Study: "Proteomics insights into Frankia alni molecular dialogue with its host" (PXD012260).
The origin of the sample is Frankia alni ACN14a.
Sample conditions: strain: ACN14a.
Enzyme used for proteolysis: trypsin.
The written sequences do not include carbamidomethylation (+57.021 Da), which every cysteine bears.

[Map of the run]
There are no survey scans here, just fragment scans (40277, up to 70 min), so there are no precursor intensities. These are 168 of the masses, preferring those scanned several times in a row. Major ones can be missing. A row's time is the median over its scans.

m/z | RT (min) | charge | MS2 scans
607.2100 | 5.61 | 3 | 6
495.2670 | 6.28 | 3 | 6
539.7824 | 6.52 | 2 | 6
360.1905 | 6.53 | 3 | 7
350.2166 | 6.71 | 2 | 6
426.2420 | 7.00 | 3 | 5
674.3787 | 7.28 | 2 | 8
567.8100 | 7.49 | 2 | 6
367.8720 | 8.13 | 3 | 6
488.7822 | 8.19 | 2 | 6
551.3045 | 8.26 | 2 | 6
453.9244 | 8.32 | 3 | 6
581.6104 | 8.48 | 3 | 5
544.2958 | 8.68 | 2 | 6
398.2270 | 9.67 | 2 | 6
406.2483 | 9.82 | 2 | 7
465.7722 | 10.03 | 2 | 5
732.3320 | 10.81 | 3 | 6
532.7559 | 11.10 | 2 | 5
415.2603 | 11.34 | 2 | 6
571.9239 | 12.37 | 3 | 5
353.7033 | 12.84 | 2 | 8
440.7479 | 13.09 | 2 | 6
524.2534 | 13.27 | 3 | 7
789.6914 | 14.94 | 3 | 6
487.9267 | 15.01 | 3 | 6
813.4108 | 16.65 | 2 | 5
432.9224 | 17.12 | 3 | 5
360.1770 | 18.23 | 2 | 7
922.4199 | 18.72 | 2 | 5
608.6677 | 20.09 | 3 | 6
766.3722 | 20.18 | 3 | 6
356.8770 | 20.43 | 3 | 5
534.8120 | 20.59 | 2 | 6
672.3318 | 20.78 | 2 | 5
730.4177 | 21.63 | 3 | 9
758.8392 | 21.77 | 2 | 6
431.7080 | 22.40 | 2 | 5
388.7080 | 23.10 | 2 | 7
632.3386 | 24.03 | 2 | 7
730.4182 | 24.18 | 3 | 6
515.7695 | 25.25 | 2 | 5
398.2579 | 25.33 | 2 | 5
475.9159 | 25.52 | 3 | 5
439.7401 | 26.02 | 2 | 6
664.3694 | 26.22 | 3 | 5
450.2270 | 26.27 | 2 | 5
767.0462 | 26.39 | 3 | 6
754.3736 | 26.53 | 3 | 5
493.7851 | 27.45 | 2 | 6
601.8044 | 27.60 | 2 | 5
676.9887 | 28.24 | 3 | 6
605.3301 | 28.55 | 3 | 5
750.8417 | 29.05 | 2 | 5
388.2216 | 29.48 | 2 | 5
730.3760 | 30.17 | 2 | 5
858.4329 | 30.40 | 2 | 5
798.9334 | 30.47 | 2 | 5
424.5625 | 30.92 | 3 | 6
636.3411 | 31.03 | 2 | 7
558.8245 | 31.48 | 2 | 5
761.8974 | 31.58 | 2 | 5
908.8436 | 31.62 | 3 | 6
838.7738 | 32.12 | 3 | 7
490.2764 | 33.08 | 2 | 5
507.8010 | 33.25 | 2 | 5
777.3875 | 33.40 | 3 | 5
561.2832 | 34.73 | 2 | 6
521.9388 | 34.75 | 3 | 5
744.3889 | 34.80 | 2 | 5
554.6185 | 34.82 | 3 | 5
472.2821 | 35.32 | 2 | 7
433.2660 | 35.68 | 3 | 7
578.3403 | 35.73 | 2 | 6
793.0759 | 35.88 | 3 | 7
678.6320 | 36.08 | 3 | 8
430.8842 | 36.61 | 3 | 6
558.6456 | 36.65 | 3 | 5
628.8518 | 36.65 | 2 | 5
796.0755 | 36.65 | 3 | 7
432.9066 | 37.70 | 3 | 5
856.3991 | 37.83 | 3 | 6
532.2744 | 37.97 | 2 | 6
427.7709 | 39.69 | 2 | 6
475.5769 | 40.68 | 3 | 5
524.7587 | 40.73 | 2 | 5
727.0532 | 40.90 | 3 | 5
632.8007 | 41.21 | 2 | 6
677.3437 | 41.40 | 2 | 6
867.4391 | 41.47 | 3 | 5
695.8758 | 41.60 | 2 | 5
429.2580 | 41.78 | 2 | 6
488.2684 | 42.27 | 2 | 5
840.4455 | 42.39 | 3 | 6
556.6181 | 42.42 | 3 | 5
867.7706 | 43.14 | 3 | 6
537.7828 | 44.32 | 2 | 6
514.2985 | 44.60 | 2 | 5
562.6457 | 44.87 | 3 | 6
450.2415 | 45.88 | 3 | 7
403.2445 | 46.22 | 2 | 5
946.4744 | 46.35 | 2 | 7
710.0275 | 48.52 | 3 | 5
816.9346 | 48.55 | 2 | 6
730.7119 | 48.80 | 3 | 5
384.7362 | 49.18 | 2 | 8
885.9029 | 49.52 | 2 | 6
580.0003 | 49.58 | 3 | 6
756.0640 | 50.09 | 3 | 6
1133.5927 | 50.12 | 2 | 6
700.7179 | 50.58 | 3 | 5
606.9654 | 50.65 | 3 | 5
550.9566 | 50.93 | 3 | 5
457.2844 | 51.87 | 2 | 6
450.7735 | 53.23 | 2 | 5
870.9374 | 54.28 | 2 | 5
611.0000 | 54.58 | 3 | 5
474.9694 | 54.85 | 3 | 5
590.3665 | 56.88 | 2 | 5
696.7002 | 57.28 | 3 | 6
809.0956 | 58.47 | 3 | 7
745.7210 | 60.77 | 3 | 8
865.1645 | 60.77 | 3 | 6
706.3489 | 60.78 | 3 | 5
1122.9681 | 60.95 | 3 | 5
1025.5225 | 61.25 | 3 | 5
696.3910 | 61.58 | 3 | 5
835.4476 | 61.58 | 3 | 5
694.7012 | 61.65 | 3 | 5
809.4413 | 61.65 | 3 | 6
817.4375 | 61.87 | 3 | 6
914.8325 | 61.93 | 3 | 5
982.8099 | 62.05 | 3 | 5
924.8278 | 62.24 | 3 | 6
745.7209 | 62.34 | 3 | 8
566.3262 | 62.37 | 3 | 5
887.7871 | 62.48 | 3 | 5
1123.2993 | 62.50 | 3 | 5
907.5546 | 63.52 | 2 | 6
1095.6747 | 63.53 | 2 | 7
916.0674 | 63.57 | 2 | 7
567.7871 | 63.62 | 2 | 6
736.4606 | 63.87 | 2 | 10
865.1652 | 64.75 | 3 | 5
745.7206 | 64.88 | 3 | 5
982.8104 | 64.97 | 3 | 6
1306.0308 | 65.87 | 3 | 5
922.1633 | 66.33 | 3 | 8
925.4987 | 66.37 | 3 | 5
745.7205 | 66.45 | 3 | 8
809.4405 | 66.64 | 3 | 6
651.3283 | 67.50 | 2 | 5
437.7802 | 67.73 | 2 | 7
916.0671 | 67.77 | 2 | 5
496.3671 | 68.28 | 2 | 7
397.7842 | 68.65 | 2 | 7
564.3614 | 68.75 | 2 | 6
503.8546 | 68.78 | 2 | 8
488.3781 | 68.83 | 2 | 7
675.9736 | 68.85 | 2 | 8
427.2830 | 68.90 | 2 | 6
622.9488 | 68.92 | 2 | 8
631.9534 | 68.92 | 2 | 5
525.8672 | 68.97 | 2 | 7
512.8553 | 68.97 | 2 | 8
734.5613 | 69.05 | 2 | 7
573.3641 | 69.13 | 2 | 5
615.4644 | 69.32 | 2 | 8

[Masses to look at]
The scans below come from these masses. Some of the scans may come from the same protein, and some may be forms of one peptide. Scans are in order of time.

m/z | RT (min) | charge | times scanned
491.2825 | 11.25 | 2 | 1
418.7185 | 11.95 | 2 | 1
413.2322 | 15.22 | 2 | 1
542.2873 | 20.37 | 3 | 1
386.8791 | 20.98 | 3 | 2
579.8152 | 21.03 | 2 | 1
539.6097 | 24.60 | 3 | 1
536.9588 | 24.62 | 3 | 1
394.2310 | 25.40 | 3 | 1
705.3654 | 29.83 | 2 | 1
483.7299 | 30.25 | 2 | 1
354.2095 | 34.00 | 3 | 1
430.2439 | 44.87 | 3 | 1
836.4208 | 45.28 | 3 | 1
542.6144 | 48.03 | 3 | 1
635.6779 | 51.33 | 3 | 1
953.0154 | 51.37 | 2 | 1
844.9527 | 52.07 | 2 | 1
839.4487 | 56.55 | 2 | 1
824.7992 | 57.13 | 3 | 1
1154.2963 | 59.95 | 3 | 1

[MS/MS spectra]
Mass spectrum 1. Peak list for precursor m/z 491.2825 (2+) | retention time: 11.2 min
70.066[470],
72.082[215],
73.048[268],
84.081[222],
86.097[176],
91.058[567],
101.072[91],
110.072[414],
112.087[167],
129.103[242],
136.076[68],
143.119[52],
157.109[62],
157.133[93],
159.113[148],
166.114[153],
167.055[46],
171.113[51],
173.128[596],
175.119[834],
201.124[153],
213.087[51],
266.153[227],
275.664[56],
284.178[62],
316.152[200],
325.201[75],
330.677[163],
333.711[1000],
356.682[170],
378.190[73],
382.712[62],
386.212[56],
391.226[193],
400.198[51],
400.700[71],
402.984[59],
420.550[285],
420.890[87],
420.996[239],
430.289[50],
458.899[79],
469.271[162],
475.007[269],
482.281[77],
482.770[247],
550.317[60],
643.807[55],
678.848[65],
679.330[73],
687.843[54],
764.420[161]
Marked peaks: [(175.119, "y1 +R"), (430.289, "y3 +VR"), (284.178, "y4++ +H"), (333.711, "y5++ +V"), (391.226, "y6++ +D"), (201.124, "b2 +TV"), (316.152, "b3 +D"), (157.109, "y1-H2O"), (550.317, "y4-NH3"), (275.664, "y4-NH3++"), (325.201, "y5-NH3++"), (764.420, "y6-NH3"), (382.712, "y6-NH3++"), (173.128, "a2"), (482.281, "parent-H2O++"), (482.770, "parent-NH3++"), (72.082, "imm(V)"), (110.072, "imm(H)"), (112.087, "imm(R-NH3)")]
Ranked matches:
  TVDVHVRR (confidence 95%)

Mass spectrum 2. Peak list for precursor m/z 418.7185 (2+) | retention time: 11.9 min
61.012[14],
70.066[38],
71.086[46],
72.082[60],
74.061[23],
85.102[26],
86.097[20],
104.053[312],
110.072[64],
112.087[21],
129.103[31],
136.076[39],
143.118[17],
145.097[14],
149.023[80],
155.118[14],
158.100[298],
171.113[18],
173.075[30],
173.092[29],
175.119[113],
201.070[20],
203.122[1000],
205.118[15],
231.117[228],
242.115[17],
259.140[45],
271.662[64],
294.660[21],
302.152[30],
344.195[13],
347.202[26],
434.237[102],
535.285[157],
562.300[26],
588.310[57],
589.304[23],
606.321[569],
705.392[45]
Marked peaks: [(175.119, "y1 +R"), (347.202, "y3 +AT"), (434.237, "y4 +S"), (535.285, "y5 +T"), (606.321, "y6 +A"), (705.392, "y7 +V"), (231.117, "b2 +MV"), (302.152, "b3 +A"), (259.140, "y2-NH3"), (588.310, "y6-H2O"), (294.660, "y6-H2O++"), (344.195, "y7-H2O++"), (203.122, "a2"), (143.118, "int. VA-CO"), (145.097, "int. AT-CO"), (171.113, "int. VA"), (173.092, "int. AT"), (72.082, "imm(V)"), (74.061, "imm(T)"), (104.053, "imm(M)"), (112.087, "imm(R-NH3)")]
Ranked matches:
  MVATSATR (confidence 99%)

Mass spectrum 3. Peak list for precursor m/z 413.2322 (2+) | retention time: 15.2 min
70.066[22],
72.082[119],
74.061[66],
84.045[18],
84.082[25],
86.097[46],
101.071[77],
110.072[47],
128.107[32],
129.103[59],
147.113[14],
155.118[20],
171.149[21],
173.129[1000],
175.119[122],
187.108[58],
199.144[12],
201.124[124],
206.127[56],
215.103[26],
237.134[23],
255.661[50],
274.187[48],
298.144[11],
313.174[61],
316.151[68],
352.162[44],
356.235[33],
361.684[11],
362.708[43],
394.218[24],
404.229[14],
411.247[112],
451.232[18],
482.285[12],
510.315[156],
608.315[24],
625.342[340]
Relative to scan 1, this peptide measures about 156.10 Da lighter. Recurring here: that scan's b2, b3 and y1. Moved by the same mass, divided by the ion's charge: that scan's y3 to 274.187 (y2 here), y5++ to 255.661 (y4++ here), y6++ to 313.174 (y5++ here).
Marked peaks: [(175.119, "y1 +R"), (274.187, "y2 +V"), (411.247, "y3 +H"), (510.315, "y4 +V"), (255.661, "y4++"), (625.342, "y5 +D"), (313.174, "y5++"), (362.708, "y6++ +V"), (201.124, "b2 +TV"), (316.151, "b3 +D"), (394.218, "y3-NH3"), (608.315, "y5-NH3"), (298.144, "b3-H2O"), (74.061, "a1"), (173.129, "a2"), (404.229, "parent-H2O++"), (187.108, "int. VD-CO"), (215.103, "int. VD"), (237.134, "int. VH"), (352.162, "int. DVH"), (451.232, "int. VDVH"), (72.082, "imm(V)"), (110.072, "imm(H)")]
Ranked matches:
  TVDVHVR (confidence 99%)

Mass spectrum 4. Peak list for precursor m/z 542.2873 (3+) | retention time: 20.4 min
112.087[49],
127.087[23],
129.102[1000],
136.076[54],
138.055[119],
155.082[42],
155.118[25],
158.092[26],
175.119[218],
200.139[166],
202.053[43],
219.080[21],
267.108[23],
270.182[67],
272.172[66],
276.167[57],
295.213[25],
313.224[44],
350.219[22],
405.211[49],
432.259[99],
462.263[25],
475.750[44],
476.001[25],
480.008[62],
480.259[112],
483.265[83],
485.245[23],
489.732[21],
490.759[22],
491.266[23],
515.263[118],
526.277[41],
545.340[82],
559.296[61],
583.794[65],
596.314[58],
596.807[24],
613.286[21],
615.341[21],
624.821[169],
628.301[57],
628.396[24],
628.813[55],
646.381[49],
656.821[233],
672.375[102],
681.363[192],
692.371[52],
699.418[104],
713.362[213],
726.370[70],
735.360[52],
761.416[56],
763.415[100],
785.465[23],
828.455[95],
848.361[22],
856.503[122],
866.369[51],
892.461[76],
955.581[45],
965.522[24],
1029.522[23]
Marked peaks: [(175.119, "y1 +R"), (432.259, "y4 +GTV"), (545.340, "y5 +I"), (692.371, "y6 +M(ox)"), (763.415, "y7 +A"), (892.461, "y8 +E"), (1029.522, "y9 +H"), (515.263, "y9++"), (656.821, "y12++ +GPE"), (713.362, "y13++ +L"), (200.139, "b2 +AK"), (313.224, "b3 +L"), (158.092, "y1-NH3"), (699.418, "y7-CH4SO"), (828.455, "y8-CH4SO"), (965.522, "y9-CH4SO"), (483.265, "y9-CH4SO++"), (624.821, "y12-CH4SO++"), (681.363, "y13-CH4SO++"), (295.213, "b3-H2O"), (112.087, "imm(R-NH3)")]
Ranked matches:
  AKLGPEHEAM(ox)IGTVR (confidence 99%)

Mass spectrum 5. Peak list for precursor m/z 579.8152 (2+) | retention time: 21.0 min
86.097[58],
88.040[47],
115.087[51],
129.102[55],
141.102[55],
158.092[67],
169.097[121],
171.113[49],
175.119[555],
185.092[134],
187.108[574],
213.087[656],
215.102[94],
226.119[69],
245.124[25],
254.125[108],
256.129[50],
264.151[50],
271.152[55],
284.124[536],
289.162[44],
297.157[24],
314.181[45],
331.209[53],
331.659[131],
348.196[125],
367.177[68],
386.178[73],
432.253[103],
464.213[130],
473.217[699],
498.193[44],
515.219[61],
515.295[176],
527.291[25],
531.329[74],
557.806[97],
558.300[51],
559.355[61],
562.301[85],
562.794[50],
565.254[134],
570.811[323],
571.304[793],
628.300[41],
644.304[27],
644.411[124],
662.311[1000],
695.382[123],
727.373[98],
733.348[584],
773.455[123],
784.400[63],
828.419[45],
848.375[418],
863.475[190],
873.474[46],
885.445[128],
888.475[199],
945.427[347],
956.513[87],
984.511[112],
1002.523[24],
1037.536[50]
Marked peaks: [(175.119, "y1 +R"), (331.209, "y3 +GV"), (432.253, "y4 +T"), (531.329, "y5 +V"), (644.411, "y6 +L"), (773.455, "y7 +E"), (888.475, "y8 +D"), (271.152, "b2 +NR"), (386.178, "b3 +D"), (515.219, "b4 +E"), (628.300, "b5 +L"), (727.373, "b6 +V"), (828.419, "b7 +T"), (885.445, "b8 +G"), (984.511, "b9 +V"), (158.092, "y1-NH3"), (314.181, "y3-NH3"), (254.125, "b2-NH3"), (498.193, "b4-NH3"), (956.513, "a9"), (570.811, "parent-H2O++"), (571.304, "parent-NH3++"), (86.097, "imm(L/I)"), (88.040, "imm(D)")]
Ranked matches:
  NRDELVTGVR (confidence 99%)
Likely co-fragmented peptide: DVPDAPSTSDR, charge 2, m/z 580.27; its peaks: b2 215.102, y5 565.254, y6 662.311, y7 733.348, y8 848.375, y9 945.427

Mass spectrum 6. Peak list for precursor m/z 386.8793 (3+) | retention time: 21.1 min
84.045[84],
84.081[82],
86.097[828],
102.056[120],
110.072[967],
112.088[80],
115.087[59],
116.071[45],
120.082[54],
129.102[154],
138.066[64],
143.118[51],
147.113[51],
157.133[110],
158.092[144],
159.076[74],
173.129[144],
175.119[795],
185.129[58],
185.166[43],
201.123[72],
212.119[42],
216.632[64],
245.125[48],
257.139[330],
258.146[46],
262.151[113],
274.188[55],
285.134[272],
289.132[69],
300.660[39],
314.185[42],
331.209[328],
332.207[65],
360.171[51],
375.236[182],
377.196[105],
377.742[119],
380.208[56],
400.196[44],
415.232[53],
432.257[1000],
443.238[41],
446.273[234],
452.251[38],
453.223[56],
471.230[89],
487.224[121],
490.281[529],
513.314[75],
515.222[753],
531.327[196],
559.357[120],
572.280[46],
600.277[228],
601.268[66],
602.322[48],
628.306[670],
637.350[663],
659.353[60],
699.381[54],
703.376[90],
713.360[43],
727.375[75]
Same neutral mass as scan 5, at another charge and at about the same time. Shared peaks include that scan's b4, b5, b6, y1, y3, y4 and y5.
Marked peaks: [(175.119, "y1 +R"), (274.188, "y2 +V"), (331.209, "y3 +G"), (432.257, "y4 +T"), (216.632, "y4++"), (531.327, "y5 +V"), (515.222, "b4"), (628.306, "b5 +L"), (727.375, "b6 +V"), (158.092, "y1-NH3"), (314.185, "y3-NH3"), (415.232, "y4-NH3"), (513.314, "y5-H2O"), (487.224, "a4"), (699.381, "a6"), (159.076, "int. TG"), (173.129, "int. VT-CO"), (201.123, "int. VT"), (258.146, "int. VTG"), (84.045, "imm(E-H2O)"), (86.097, "imm(L/I)"), (102.056, "imm(E)"), (112.088, "imm(R-NH3)")]
Ranked matches:
  NRDELVTGVR (confidence 99%)
Likely co-fragmented peptide: ERNAELALSR, charge 3, m/z 386.88; its peaks: y2 262.151, y3 375.236, b3 400.196, y4 446.273, b4 471.230, y5 559.357, b5 600.277, b6 713.360

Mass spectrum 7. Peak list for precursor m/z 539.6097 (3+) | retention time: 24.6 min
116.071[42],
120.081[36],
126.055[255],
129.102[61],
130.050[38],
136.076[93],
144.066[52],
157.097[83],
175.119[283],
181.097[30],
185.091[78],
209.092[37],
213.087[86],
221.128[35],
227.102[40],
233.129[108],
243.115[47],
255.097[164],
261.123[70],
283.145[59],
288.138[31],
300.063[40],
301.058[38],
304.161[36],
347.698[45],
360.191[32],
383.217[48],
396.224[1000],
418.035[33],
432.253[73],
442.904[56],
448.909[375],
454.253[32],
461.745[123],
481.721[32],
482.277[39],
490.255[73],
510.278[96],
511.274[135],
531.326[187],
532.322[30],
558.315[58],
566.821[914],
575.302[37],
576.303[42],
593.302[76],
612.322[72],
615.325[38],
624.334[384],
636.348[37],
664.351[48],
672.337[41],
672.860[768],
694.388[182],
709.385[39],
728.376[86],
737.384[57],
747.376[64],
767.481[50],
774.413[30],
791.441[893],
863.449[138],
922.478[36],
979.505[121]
Marked peaks: [(175.119, "y1 +R"), (383.217, "y3 +AH"), (454.253, "y4 +A"), (511.274, "y5 +G"), (612.322, "y6 +T"), (863.449, "y9 +PGP"), (510.278, "y10++ +R"), (566.821, "y11++ +L"), (624.334, "y12++ +D"), (672.860, "y13++ +P"), (448.909, "y13+++"), (737.384, "y14++ +E"), (144.066, "b1 +(ac)-T"), (615.325, "y12-H2O++"), (664.351, "y13-NH3++"), (728.376, "y14-H2O++"), (255.097, "b2-H2O"), (116.071, "a1"), (185.091, "int. PD-CO"), (209.092, "int. EP-H2O"), (213.087, "int. PD"), (227.102, "int. EP"), (636.348, "int. PDLRPG")]
Ranked matches:
  (ac)-TEPDLRPGPTGAAHR (confidence 99%)

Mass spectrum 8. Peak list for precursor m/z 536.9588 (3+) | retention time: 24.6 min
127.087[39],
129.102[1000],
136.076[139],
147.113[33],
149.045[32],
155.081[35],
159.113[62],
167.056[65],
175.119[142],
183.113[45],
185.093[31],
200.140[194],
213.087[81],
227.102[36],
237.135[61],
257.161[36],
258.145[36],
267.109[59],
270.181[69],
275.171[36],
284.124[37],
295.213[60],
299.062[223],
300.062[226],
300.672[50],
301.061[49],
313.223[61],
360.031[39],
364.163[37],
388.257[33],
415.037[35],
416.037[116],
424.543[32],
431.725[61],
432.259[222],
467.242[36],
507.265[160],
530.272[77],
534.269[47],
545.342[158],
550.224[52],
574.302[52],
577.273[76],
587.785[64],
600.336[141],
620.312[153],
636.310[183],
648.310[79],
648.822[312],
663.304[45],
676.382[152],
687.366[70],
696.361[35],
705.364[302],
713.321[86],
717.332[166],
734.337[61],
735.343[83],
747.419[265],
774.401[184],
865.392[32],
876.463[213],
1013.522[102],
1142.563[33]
Compared with scan 4, this peptide measures about 15.99 Da lighter. The peaks in common include scan 4's b2, b3, y1, y4 and y5. Moved by the same mass, divided by the ion's charge: scan 4's y6 to 676.382, y7 to 747.419, y8 to 876.463, y9 to 1013.522, y9++ to 507.265.
Marked peaks: [(175.119, "y1 +R"), (432.259, "y4 +GTV"), (545.342, "y5 +I"), (676.382, "y6 +M"), (747.419, "y7 +A"), (876.463, "y8 +E"), (1013.522, "y9 +H"), (507.265, "y9++"), (1142.563, "y10 +E"), (620.312, "y11++ +P"), (648.822, "y12++ +G"), (705.364, "y13++ +L"), (200.140, "b2 +AK"), (313.223, "b3 +L"), (431.725, "b8++"), (467.242, "b9++ +A"), (257.161, "y2-NH3"), (696.361, "y13-H2O++"), (183.113, "b2-NH3"), (295.213, "b3-H2O"), (258.145, "int. GTV"), (284.124, "int. GPE"), (364.163, "int. PEH")]
Ranked matches:
  AKLGPEHEAMIGTVR (confidence 90%)
Likely co-fragmented peptide: VHGPDAASVSSPDLQK, charge 3, m/z 536.61; its peaks: y1 147.113, b2 237.135, y2 275.171, y3 388.257, b6 577.273, y5 600.336, b7 648.310, y6 687.366, b8 735.343, y7 774.401

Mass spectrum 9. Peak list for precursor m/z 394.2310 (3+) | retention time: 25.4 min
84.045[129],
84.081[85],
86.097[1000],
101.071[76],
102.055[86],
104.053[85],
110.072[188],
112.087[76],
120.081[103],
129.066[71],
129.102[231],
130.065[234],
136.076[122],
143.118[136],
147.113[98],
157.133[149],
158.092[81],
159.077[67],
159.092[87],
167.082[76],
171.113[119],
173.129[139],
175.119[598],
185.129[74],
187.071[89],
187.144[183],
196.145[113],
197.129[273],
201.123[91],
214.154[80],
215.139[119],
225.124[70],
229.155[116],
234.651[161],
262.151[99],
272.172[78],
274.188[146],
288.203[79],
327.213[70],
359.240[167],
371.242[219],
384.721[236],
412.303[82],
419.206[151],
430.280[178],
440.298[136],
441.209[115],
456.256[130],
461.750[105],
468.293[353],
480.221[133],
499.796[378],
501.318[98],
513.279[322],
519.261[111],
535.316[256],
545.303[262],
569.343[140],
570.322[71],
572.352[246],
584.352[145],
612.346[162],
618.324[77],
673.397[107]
Marked peaks: [(175.119, "y1 +R"), (274.188, "y2 +V"), (371.242, "y3 +P"), (468.293, "y4 +P"), (234.651, "y4++"), (569.343, "y5 +T"), (456.256, "b4"), (513.279, "b5 +G"), (612.346, "b6 +V"), (158.092, "y1-NH3"), (584.352, "a6"), (86.097, "imm(L/I)"), (112.087, "imm(R-NH3)")]
Ranked matches:
  RLADGVTPPVR (confidence 99%)

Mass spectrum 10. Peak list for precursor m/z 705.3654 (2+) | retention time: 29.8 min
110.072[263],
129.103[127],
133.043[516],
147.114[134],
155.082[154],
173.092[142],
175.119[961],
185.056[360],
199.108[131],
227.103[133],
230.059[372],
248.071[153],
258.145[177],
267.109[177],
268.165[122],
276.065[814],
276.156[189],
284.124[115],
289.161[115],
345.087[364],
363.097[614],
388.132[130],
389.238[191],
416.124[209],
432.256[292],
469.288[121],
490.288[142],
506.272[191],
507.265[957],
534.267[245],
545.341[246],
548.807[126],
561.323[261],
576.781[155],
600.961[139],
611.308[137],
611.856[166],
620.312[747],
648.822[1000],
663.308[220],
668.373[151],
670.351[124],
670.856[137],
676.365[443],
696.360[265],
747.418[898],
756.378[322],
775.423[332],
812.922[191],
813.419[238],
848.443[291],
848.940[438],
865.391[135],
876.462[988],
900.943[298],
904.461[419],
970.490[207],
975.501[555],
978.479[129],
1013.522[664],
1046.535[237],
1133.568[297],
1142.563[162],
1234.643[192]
Relative to scan 8, the neutral mass is about 199.14 Da lighter. Recurring here: that scan's y5, y7, y8, y9, y9++, y10, y11++ and y12++.
Marked peaks: [(175.119, "y1 +R"), (432.256, "y4 +GTV"), (545.341, "y5 +I"), (747.418, "y7 +AM"), (876.462, "y8 +E"), (1013.522, "y9 +H"), (507.265, "y9++"), (1142.563, "y10 +E"), (620.312, "y11++ +P"), (648.822, "y12++ +G"), (268.165, "b3 +LGP"), (534.267, "b5 +EH"), (663.308, "b6 +E"), (865.391, "b8 +AM"), (978.479, "b9 +I"), (611.308, "y11-H2O++"), (506.272, "a5"), (696.360, "parent-H2O++"), (155.082, "int. GP"), (199.108, "int. PE-CO"), (227.103, "int. PE"), (258.145, "int. GTV"), (267.109, "int. EH"), (284.124, "int. GPE"), (110.072, "imm(H)")]
Ranked matches:
  LGPEHEAMIGTVR (confidence 99%)
Likely co-fragmented peptide: CDSAAEVDATIEK, charge 2, m/z 704.82; its peaks: y1 147.114, b2 276.065, y2 276.156, b3 363.097, y3 389.238, y4 490.288, y5 561.323, y7 775.423, y8 904.461, y9 975.501, y10 1046.535, y11 1133.568

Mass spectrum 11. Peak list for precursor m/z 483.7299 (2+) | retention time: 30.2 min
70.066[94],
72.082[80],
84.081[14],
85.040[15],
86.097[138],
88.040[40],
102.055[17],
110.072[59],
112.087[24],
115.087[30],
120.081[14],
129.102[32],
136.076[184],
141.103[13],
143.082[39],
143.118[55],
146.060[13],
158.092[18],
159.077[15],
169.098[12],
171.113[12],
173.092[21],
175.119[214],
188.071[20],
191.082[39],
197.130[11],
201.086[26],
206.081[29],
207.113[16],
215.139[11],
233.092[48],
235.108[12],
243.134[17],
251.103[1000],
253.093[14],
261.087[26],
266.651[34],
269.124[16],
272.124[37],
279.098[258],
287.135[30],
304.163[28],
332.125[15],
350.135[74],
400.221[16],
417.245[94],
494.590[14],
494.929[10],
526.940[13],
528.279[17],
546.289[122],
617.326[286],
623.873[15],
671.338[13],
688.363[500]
Marked peaks: [(175.119, "y1 +R"), (304.163, "y2 +E"), (417.245, "y3 +I"), (546.289, "y4 +E"), (617.326, "y5 +A"), (688.363, "y6 +A"), (279.098, "b2 +DY"), (350.135, "b3 +A"), (158.092, "y1-NH3"), (287.135, "y2-NH3"), (400.221, "y3-NH3"), (528.279, "y4-H2O"), (671.338, "y6-NH3"), (261.087, "b2-H2O"), (332.125, "b3-H2O"), (88.040, "a1"), (251.103, "a2"), (115.087, "int. AA-CO"), (143.082, "int. AA"), (173.092, "int. AE-CO"), (201.086, "int. AE"), (207.113, "int. YA-CO"), (215.139, "int. EI-CO"), (235.108, "int. YA"), (243.134, "int. EI"), (272.124, "int. AAE"), (86.097, "imm(L/I)"), (102.055, "imm(E)"), (112.087, "imm(R-NH3)"), (136.076, "imm(Y)")]
Ranked matches:
  DYAAEIER (confidence 99%)

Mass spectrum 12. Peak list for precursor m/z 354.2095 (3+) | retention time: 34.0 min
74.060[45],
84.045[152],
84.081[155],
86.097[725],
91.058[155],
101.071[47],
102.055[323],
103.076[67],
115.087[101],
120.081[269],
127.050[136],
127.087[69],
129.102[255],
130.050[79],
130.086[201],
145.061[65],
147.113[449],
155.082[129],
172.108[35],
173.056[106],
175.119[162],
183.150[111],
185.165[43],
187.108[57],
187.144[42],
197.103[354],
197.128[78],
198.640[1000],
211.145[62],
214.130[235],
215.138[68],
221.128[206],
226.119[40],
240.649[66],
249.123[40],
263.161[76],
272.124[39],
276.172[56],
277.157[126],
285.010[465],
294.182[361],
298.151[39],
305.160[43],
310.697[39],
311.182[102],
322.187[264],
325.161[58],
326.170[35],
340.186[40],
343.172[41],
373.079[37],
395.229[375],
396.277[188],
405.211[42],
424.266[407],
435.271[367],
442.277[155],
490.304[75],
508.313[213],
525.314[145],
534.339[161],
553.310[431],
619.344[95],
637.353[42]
Marked peaks: [(147.113, "y1 +K"), (74.060, "y1++"), (294.182, "y2 +F"), (395.229, "y3 +T"), (508.313, "y4 +L"), (637.353, "y5 +E"), (214.130, "b2 +GR"), (311.182, "b3 +P"), (424.266, "b4 +L"), (553.310, "b5 +E"), (277.157, "b5++"), (129.102, "y1-H2O"), (130.086, "y1-NH3"), (276.172, "y2-H2O"), (490.304, "y4-H2O"), (619.344, "y5-H2O"), (197.103, "b2-NH3"), (525.314, "a5"), (183.150, "int. PL-CO"), (187.144, "int. LT-CO"), (197.128, "int. LT-H2O"), (211.145, "int. PL"), (215.138, "int. LT"), (221.128, "int. TF-CO"), (249.123, "int. TF"), (340.186, "int. PLE"), (84.045, "imm(E-H2O)"), (84.081, "imm(K-NH3)"), (86.097, "imm(L/I)"), (102.055, "imm(E)"), (120.081, "imm(F)")]
Ranked matches:
  GRPLELTFK (confidence 99%)

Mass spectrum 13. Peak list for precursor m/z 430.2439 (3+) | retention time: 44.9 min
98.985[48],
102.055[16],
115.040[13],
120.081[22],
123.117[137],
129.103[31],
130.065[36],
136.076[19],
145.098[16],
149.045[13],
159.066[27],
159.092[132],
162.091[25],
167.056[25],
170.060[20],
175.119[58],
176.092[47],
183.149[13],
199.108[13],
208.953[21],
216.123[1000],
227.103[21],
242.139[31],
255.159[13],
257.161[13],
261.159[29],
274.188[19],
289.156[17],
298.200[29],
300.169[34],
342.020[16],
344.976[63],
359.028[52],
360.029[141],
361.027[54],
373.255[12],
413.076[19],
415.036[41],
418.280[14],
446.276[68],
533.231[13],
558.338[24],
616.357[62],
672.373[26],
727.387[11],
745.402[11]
Marked peaks: no ion series assigned
Ranked matches: no confident match

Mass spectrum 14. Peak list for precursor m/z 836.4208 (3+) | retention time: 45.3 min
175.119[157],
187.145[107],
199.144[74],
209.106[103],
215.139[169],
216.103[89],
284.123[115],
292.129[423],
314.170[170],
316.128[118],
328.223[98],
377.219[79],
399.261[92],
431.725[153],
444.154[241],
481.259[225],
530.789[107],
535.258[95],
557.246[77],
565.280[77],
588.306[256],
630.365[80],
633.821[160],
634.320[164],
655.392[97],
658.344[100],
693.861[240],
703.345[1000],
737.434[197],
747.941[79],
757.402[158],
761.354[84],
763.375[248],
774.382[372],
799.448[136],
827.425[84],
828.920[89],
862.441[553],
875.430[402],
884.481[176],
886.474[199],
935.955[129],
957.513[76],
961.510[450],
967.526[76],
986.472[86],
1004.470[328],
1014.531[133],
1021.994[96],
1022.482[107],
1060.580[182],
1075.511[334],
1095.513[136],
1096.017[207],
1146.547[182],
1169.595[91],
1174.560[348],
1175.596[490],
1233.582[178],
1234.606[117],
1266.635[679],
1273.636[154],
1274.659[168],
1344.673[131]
Marked peaks: [(535.258, "y4"), (703.345, "y6 +PA"), (774.382, "y7 +A"), (875.430, "y8 +T"), (1004.470, "y9 +E"), (1075.511, "y10 +A"), (1146.547, "y11 +A"), (1233.582, "y12 +S"), (763.375, "b8"), (862.441, "b9 +V"), (431.725, "b9++"), (961.510, "b10 +V"), (481.259, "b10++"), (1060.580, "b11 +V"), (530.789, "b11++"), (1175.596, "b12 +D"), (588.306, "b12++"), (199.144, "int. VV"), (314.170, "int. VVD"), (444.154, "int. PACD")]
Ranked matches:
  VTHPDGGVVVVDVSAAETAPACDLK (confidence 99%)

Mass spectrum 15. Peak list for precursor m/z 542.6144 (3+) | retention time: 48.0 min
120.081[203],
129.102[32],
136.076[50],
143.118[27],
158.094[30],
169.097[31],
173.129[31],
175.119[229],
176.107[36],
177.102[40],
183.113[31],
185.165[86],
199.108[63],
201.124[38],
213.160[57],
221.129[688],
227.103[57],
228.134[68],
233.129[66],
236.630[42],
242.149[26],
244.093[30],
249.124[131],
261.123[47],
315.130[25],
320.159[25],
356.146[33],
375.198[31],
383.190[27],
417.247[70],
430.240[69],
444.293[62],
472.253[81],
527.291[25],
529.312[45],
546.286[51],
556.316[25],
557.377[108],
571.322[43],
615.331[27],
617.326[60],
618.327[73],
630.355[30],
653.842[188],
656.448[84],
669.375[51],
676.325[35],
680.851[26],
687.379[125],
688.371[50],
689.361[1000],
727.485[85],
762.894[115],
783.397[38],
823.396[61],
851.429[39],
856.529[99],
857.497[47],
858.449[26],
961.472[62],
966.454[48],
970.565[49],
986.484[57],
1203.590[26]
Compared with scan 11, the neutral mass is about 659.38 Da heavier. Shared peaks include scan 11's y1, y3, y4 and y5.
Marked peaks: [(175.119, "y1 +R"), (417.247, "y3 +IE"), (546.286, "y4 +E"), (617.326, "y5 +A"), (851.429, "y7 +YA"), (966.454, "y8 +D"), (618.327, "y10++ +LR"), (653.842, "y11++ +A"), (689.361, "y12++ +A"), (762.894, "y13++ +F"), (249.124, "b2 +TF"), (320.159, "b3 +A"), (158.094, "y1-NH3"), (680.851, "y12-NH3++"), (221.129, "a2"), (120.081, "imm(F)"), (136.076, "imm(Y)")]
Ranked matches:
  TFAALRDYAAEIER (confidence 99%)

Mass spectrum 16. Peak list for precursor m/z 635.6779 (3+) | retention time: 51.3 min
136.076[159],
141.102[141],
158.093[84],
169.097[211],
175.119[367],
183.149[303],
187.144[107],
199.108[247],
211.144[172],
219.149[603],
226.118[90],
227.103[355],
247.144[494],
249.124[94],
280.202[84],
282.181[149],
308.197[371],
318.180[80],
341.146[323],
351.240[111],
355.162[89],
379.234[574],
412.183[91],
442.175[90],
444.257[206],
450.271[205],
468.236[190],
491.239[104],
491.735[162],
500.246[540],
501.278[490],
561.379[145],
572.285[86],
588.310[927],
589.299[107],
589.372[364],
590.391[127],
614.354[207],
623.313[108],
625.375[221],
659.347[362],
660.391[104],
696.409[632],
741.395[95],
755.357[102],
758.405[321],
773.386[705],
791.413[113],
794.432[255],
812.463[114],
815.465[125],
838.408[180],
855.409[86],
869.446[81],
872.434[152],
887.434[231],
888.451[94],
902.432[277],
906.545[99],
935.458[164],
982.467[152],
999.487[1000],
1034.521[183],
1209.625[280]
Marked peaks: [(175.119, "y1 +R"), (444.257, "y4 +PTA"), (501.278, "y5 +G"), (588.310, "y6 +S"), (659.347, "y7 +A"), (773.386, "y8 +N"), (902.432, "y9 +E"), (999.487, "y10 +P"), (500.246, "y10++"), (1209.625, "y12 +PL"), (794.432, "y16++"), (247.144, "b2 +FV"), (318.180, "b3 +A"), (625.375, "b6 +PPI"), (696.409, "b7 +A"), (906.545, "b9 +PL"), (158.093, "y1-NH3"), (982.467, "y10-NH3"), (491.239, "y10-H2O++"), (491.735, "y10-NH3++"), (219.149, "a2"), (141.102, "int. AP-CO"), (169.097, "int. AP"), (183.149, "int. PI-CO"), (199.108, "int. PT"), (211.144, "int. PI"), (227.103, "int. PE"), (282.181, "int. PIA"), (308.197, "int. PPI"), (341.146, "int. PEN"), (379.234, "int. APPI"), (412.183, "int. PENA"), (589.372, "int. PPIAPL")]
Ranked matches:
  FVAPPIAPLPENASGPTAR (confidence 99%)

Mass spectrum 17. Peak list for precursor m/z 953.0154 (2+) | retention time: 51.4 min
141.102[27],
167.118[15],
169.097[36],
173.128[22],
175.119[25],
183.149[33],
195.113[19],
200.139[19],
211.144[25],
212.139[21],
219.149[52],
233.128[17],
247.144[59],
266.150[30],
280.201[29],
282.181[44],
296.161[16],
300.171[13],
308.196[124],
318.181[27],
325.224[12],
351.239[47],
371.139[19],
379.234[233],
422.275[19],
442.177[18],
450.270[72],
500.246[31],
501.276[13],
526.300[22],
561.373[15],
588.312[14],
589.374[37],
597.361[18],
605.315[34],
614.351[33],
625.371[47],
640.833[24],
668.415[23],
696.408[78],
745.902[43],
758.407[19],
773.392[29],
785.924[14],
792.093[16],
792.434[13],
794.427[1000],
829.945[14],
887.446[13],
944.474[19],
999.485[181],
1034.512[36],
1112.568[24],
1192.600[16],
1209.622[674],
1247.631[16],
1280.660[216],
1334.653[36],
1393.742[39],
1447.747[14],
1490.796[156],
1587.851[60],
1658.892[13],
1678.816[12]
Same neutral mass as scan 16, in a different charge state and at about the same time. Shared peaks include scan 16's y1, y5, y6, y8, y10, y10++, y12 and y16++.
Marked peaks: [(175.119, "y1 +R"), (501.276, "y5"), (588.312, "y6 +S"), (773.392, "y8 +NA"), (999.485, "y10 +PE"), (500.246, "y10++"), (1112.568, "y11 +L"), (1209.622, "y12 +P"), (605.315, "y12++"), (1280.660, "y13 +A"), (640.833, "y13++"), (1393.742, "y14 +I"), (1490.796, "y15 +P"), (745.902, "y15++"), (1587.851, "y16 +P"), (794.427, "y16++"), (1658.892, "y17 +A"), (829.945, "y17++"), (247.144, "b2 +FV"), (318.181, "b3 +A"), (625.371, "b6 +PPI"), (696.408, "b7 +A"), (1192.600, "y12-NH3"), (300.171, "b3-H2O"), (219.149, "a2"), (668.415, "a7"), (141.102, "int. AP-CO"), (167.118, "int. PP-CO"), (169.097, "int. AP"), (183.149, "int. PI-CO"), (195.113, "int. PP"), (211.144, "int. PI"), (266.150, "int. APP"), (282.181, "int. PIA"), (308.196, "int. PPI"), (379.234, "int. APPI"), (589.374, "int. PPIAPL")]
Ranked matches:
  FVAPPIAPLPENASGPTAR (confidence 99%)
Likely co-fragmented peptide: QVCALSNVFEGSPQELK, charge 2, m/z 953.47; its peaks: y5 614.351, y7 758.407, y8 887.446, y9 1034.512, y11 1247.631, y12 1334.653, y13 1447.747, y15 1678.816

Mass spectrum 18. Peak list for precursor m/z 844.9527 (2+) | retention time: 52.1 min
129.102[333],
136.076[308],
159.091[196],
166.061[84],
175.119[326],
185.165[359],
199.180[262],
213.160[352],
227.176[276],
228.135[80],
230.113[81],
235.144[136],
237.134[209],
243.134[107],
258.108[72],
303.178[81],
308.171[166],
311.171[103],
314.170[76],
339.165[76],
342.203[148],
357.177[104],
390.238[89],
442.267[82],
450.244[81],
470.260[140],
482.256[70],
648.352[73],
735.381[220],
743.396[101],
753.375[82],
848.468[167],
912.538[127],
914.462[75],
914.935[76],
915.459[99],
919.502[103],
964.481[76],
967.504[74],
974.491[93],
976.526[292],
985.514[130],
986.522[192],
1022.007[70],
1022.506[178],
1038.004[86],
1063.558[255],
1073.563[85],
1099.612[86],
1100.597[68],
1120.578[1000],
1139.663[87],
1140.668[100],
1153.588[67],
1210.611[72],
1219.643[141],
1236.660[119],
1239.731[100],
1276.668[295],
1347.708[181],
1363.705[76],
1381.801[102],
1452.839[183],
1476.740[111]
Marked peaks: [(175.119, "y1 +R"), (648.352, "y5"), (735.381, "y6 +S"), (848.468, "y7 +L"), (919.502, "y8 +A"), (976.526, "y9 +G"), (1063.558, "y10 +S"), (1120.578, "y11 +G"), (1219.643, "y12 +V"), (1276.668, "y13 +G"), (1347.708, "y14 +A"), (1476.740, "y15 +E"), (213.160, "b2 +VL"), (342.203, "b3 +E"), (470.260, "b5 +AG"), (185.165, "a2"), (442.267, "a5"), (199.180, "int. LL-CO"), (227.176, "int. LL"), (228.135, "int. AGV"), (243.134, "int. LE"), (258.108, "int. EAG"), (314.170, "int. LEA"), (357.177, "int. EAGV")]
Ranked matches:
  VLEAGVGSGALSCSLLR (confidence 99%)

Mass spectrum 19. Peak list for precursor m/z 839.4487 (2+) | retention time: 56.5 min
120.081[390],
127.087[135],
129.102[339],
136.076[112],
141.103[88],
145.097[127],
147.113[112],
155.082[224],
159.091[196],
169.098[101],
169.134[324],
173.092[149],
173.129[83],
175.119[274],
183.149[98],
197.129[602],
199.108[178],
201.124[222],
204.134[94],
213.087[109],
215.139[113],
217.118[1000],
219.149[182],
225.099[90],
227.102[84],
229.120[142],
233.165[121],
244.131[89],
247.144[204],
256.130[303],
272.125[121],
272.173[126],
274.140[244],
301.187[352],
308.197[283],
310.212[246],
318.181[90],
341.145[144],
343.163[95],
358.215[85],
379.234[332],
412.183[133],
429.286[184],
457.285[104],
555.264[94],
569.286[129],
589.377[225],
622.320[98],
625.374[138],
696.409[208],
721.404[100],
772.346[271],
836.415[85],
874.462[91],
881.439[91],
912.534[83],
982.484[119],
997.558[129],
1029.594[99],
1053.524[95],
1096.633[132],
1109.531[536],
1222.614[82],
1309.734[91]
Compared with scan 16, this peptide measures about 227.13 Da lighter. Shared peaks include scan 16's b2, b3, b6 and b7. Moved by the same mass: that scan's y5 to 274.140 (y3 here), y10 to 772.346 (y8 here), y12 to 982.484 (y10 here).
Marked peaks: [(217.118, "y2 +PT"), (274.140, "y3 +G"), (772.346, "y8"), (982.484, "y10 +PL"), (1053.524, "y11 +A"), (247.144, "b2 +FV"), (318.181, "b3 +A"), (625.374, "b6 +PPI"), (696.409, "b7 +A"), (199.108, "y2-H2O"), (256.130, "y3-H2O"), (343.163, "y4-H2O"), (219.149, "a2"), (308.197, "int. PPI"), (341.145, "int. PEN"), (379.234, "int. APPI"), (412.183, "int. PENA"), (622.320, "int. PLPENA"), (120.081, "imm(F)")]
Ranked matches:
  FVAPPIAPLPENASGPT (confidence 90%)

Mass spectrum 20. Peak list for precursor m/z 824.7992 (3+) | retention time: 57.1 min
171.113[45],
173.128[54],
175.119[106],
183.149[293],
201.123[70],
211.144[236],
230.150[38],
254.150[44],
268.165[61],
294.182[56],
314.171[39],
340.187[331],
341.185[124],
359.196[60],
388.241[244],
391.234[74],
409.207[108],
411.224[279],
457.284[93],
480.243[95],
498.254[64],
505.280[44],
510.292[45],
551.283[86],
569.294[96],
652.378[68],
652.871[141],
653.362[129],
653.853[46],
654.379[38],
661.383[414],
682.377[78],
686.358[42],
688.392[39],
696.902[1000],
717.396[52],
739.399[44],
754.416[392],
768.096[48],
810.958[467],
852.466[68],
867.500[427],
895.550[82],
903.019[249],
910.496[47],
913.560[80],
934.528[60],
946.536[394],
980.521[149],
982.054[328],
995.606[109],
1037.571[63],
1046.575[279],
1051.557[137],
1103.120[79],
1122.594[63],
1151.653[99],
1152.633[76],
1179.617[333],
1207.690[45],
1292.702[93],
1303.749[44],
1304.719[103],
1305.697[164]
Marked peaks: [(175.119, "y1 +R"), (388.241, "y3 +GR"), (913.560, "y8"), (457.284, "y8++"), (661.383, "y12++"), (696.902, "y13++ +A"), (754.416, "y14++ +D"), (810.958, "y15++ +L"), (867.500, "y16++ +L"), (903.019, "y17++ +A"), (946.536, "y18++ +S"), (982.054, "y19++ +A"), (1046.575, "y20++ +E"), (1103.120, "y21++ +L"), (768.096, "y22+++ +P"), (171.113, "b2 +VA"), (268.165, "b3 +P"), (510.292, "b5 +LE"), (739.399, "b8 +ASA"), (895.550, "y8-H2O"), (1207.690, "y11-NH3"), (1303.749, "y12-H2O"), (652.378, "y12-H2O++"), (652.871, "y12-NH3++"), (688.392, "y13-NH3++"), (1037.571, "y20-H2O++"), (183.149, "int. PL-CO"), (211.144, "int. PL"), (294.182, "int. PPV"), (314.171, "int. LEA"), (340.187, "int. PLE"), (409.207, "int. PPVD"), (411.224, "int. APLE"), (498.254, "int. PLEAS"), (569.294, "int. PLEASA")]
Ranked matches:
  VAPLEASALLDAPPVDVIVVDGRR (confidence 99%)

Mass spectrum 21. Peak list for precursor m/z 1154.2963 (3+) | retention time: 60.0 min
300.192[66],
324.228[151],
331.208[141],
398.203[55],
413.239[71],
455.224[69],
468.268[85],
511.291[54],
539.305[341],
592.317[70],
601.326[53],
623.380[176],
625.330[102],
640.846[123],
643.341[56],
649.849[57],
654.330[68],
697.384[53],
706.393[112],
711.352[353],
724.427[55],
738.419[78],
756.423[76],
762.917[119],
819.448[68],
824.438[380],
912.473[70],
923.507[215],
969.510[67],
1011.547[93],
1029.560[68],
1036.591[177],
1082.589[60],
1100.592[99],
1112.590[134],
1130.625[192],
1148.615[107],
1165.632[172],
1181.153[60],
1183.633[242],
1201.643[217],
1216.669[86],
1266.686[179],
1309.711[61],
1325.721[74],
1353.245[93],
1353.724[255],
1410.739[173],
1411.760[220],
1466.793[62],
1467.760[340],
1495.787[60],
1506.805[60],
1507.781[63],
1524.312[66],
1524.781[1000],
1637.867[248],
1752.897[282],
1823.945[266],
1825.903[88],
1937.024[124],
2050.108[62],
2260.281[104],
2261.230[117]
Marked peaks: [(331.208, "y3 +GVR"), (468.268, "y4 +H"), (539.305, "y5 +A"), (654.330, "y6 +D"), (711.352, "y7 +G"), (824.438, "y8 +L"), (923.507, "y9 +V"), (1036.591, "y10 +L"), (1165.632, "y11 +E"), (1266.686, "y12 +T"), (1353.724, "y13 +S"), (1410.739, "y14 +G"), (1467.760, "y15 +G"), (1524.781, "y16 +G"), (1637.867, "y17 +I"), (819.448, "y17++"), (1752.897, "y18 +D"), (1823.945, "y19 +A"), (912.473, "y19++"), (1937.024, "y20 +L"), (2050.108, "y21 +L"), (1130.625, "y23++ +PI"), (1181.153, "y24++ +T"), (1216.669, "y25++ +A"), (1309.711, "y27++ +SV"), (1353.245, "y28++ +S"), (1466.793, "y31++ +GGL"), (643.341, "b8"), (756.423, "b9 +L"), (1029.560, "b12 +SSV"), (1100.592, "b13 +A"), (1201.643, "b14 +T"), (1411.760, "b16 +PI"), (511.291, "b6-H2O"), (625.330, "b8-H2O"), (738.419, "b9-H2O"), (1011.547, "b12-H2O"), (1082.589, "b13-H2O"), (1183.633, "b14-H2O"), (1148.615, "parent-NH3+++"), (324.228, "int. PIL"), (413.239, "int. LLAD"), (623.380, "int. PILLAD")]
Ranked matches:
  IGLSGTGGLSSVATPILLADIGGGSTELVLGDAHGVR (confidence 99%)

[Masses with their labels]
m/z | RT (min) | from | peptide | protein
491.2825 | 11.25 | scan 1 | TVDVHVRR | Transcriptional regulatory protein glnR (Q0RS63)
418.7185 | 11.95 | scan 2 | MVATSATR | gppA
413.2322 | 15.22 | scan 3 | TVDVHVR | Transcriptional regulatory protein glnR (Q0RS63)
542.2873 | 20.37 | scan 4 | AKLGPEHEAM(ox)IGTVR | Transcriptional regulatory protein glnR (Q0RS63)
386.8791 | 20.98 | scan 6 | NRDELVTGVR | gppA
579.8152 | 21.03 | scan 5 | NRDELVTGVR | gppA
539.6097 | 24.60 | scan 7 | (ac)-TEPDLRPGPTGAAHR | tRNA (adenine(58)-N(1))-methyltransferase TrmI (Q0RLU3)
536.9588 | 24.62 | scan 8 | AKLGPEHEAMIGTVR | Transcriptional regulatory protein glnR (Q0RS63)
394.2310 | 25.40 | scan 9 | RLADGVTPPVR | tRNA (adenine(58)-N(1))-methyltransferase TrmI (Q0RLU3)
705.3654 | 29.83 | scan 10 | LGPEHEAMIGTVR | Transcriptional regulatory protein glnR (Q0RS63)
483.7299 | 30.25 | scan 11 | DYAAEIER | gppA
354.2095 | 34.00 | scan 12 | GRPLELTFK | Transcriptional regulatory protein glnR (Q0RS63)
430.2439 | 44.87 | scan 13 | unknown | -
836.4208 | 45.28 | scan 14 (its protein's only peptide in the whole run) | VTHPDGGVVVVDVSAAETAPACDLK | Uncharacterized protein (Q0RU44) (rests on one peptide)
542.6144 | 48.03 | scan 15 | TFAALRDYAAEIER | gppA
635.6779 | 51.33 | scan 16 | FVAPPIAPLPENASGPTAR | Transcriptional regulatory protein glnR (Q0RS63)
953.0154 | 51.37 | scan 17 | FVAPPIAPLPENASGPTAR | Transcriptional regulatory protein glnR (Q0RS63)
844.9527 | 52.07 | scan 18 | VLEAGVGSGALSCSLLR | tRNA (adenine(58)-N(1))-methyltransferase TrmI (Q0RLU3)
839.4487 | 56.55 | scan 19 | FVAPPIAPLPENASGPT | Transcriptional regulatory protein glnR (Q0RS63)
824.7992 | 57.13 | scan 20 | VAPLEASALLDAPPVDVIVVDGRR | Transcriptional regulatory protein glnR (Q0RS63)
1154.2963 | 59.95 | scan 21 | IGLSGTGGLSSVATPILLADIGGGSTELVLGDAHGVR | gppA

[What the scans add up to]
- Scans 1, 3, 4, 8, 10, 12, 16, 17, 19 and 20: 8 peptides of Transcriptional regulatory protein glnR (FRAAL0936, Q0RS63). These scans cover residues 25-48, 141-149, 185-192, 195-209 and 215-233 of its 245 residues.
- Scans 2, 5, 6, 11, 15 and 21: 5 peptides of Guanosine pentaphosphatase, also has exopolyphosphatase activity (gppA, Q0RCH1). These scans cover residues 56-69, 77-84, 88-97 and 201-237 of its 437 residues.
- Scans 7, 9 and 18: 3 peptides of tRNA (adenine(58)-N(1))-methyltransferase TrmI (FRAAL2867, Q0RLU3). These scans cover residues 2-16, 116-132 and 271-281 of its 318 residues.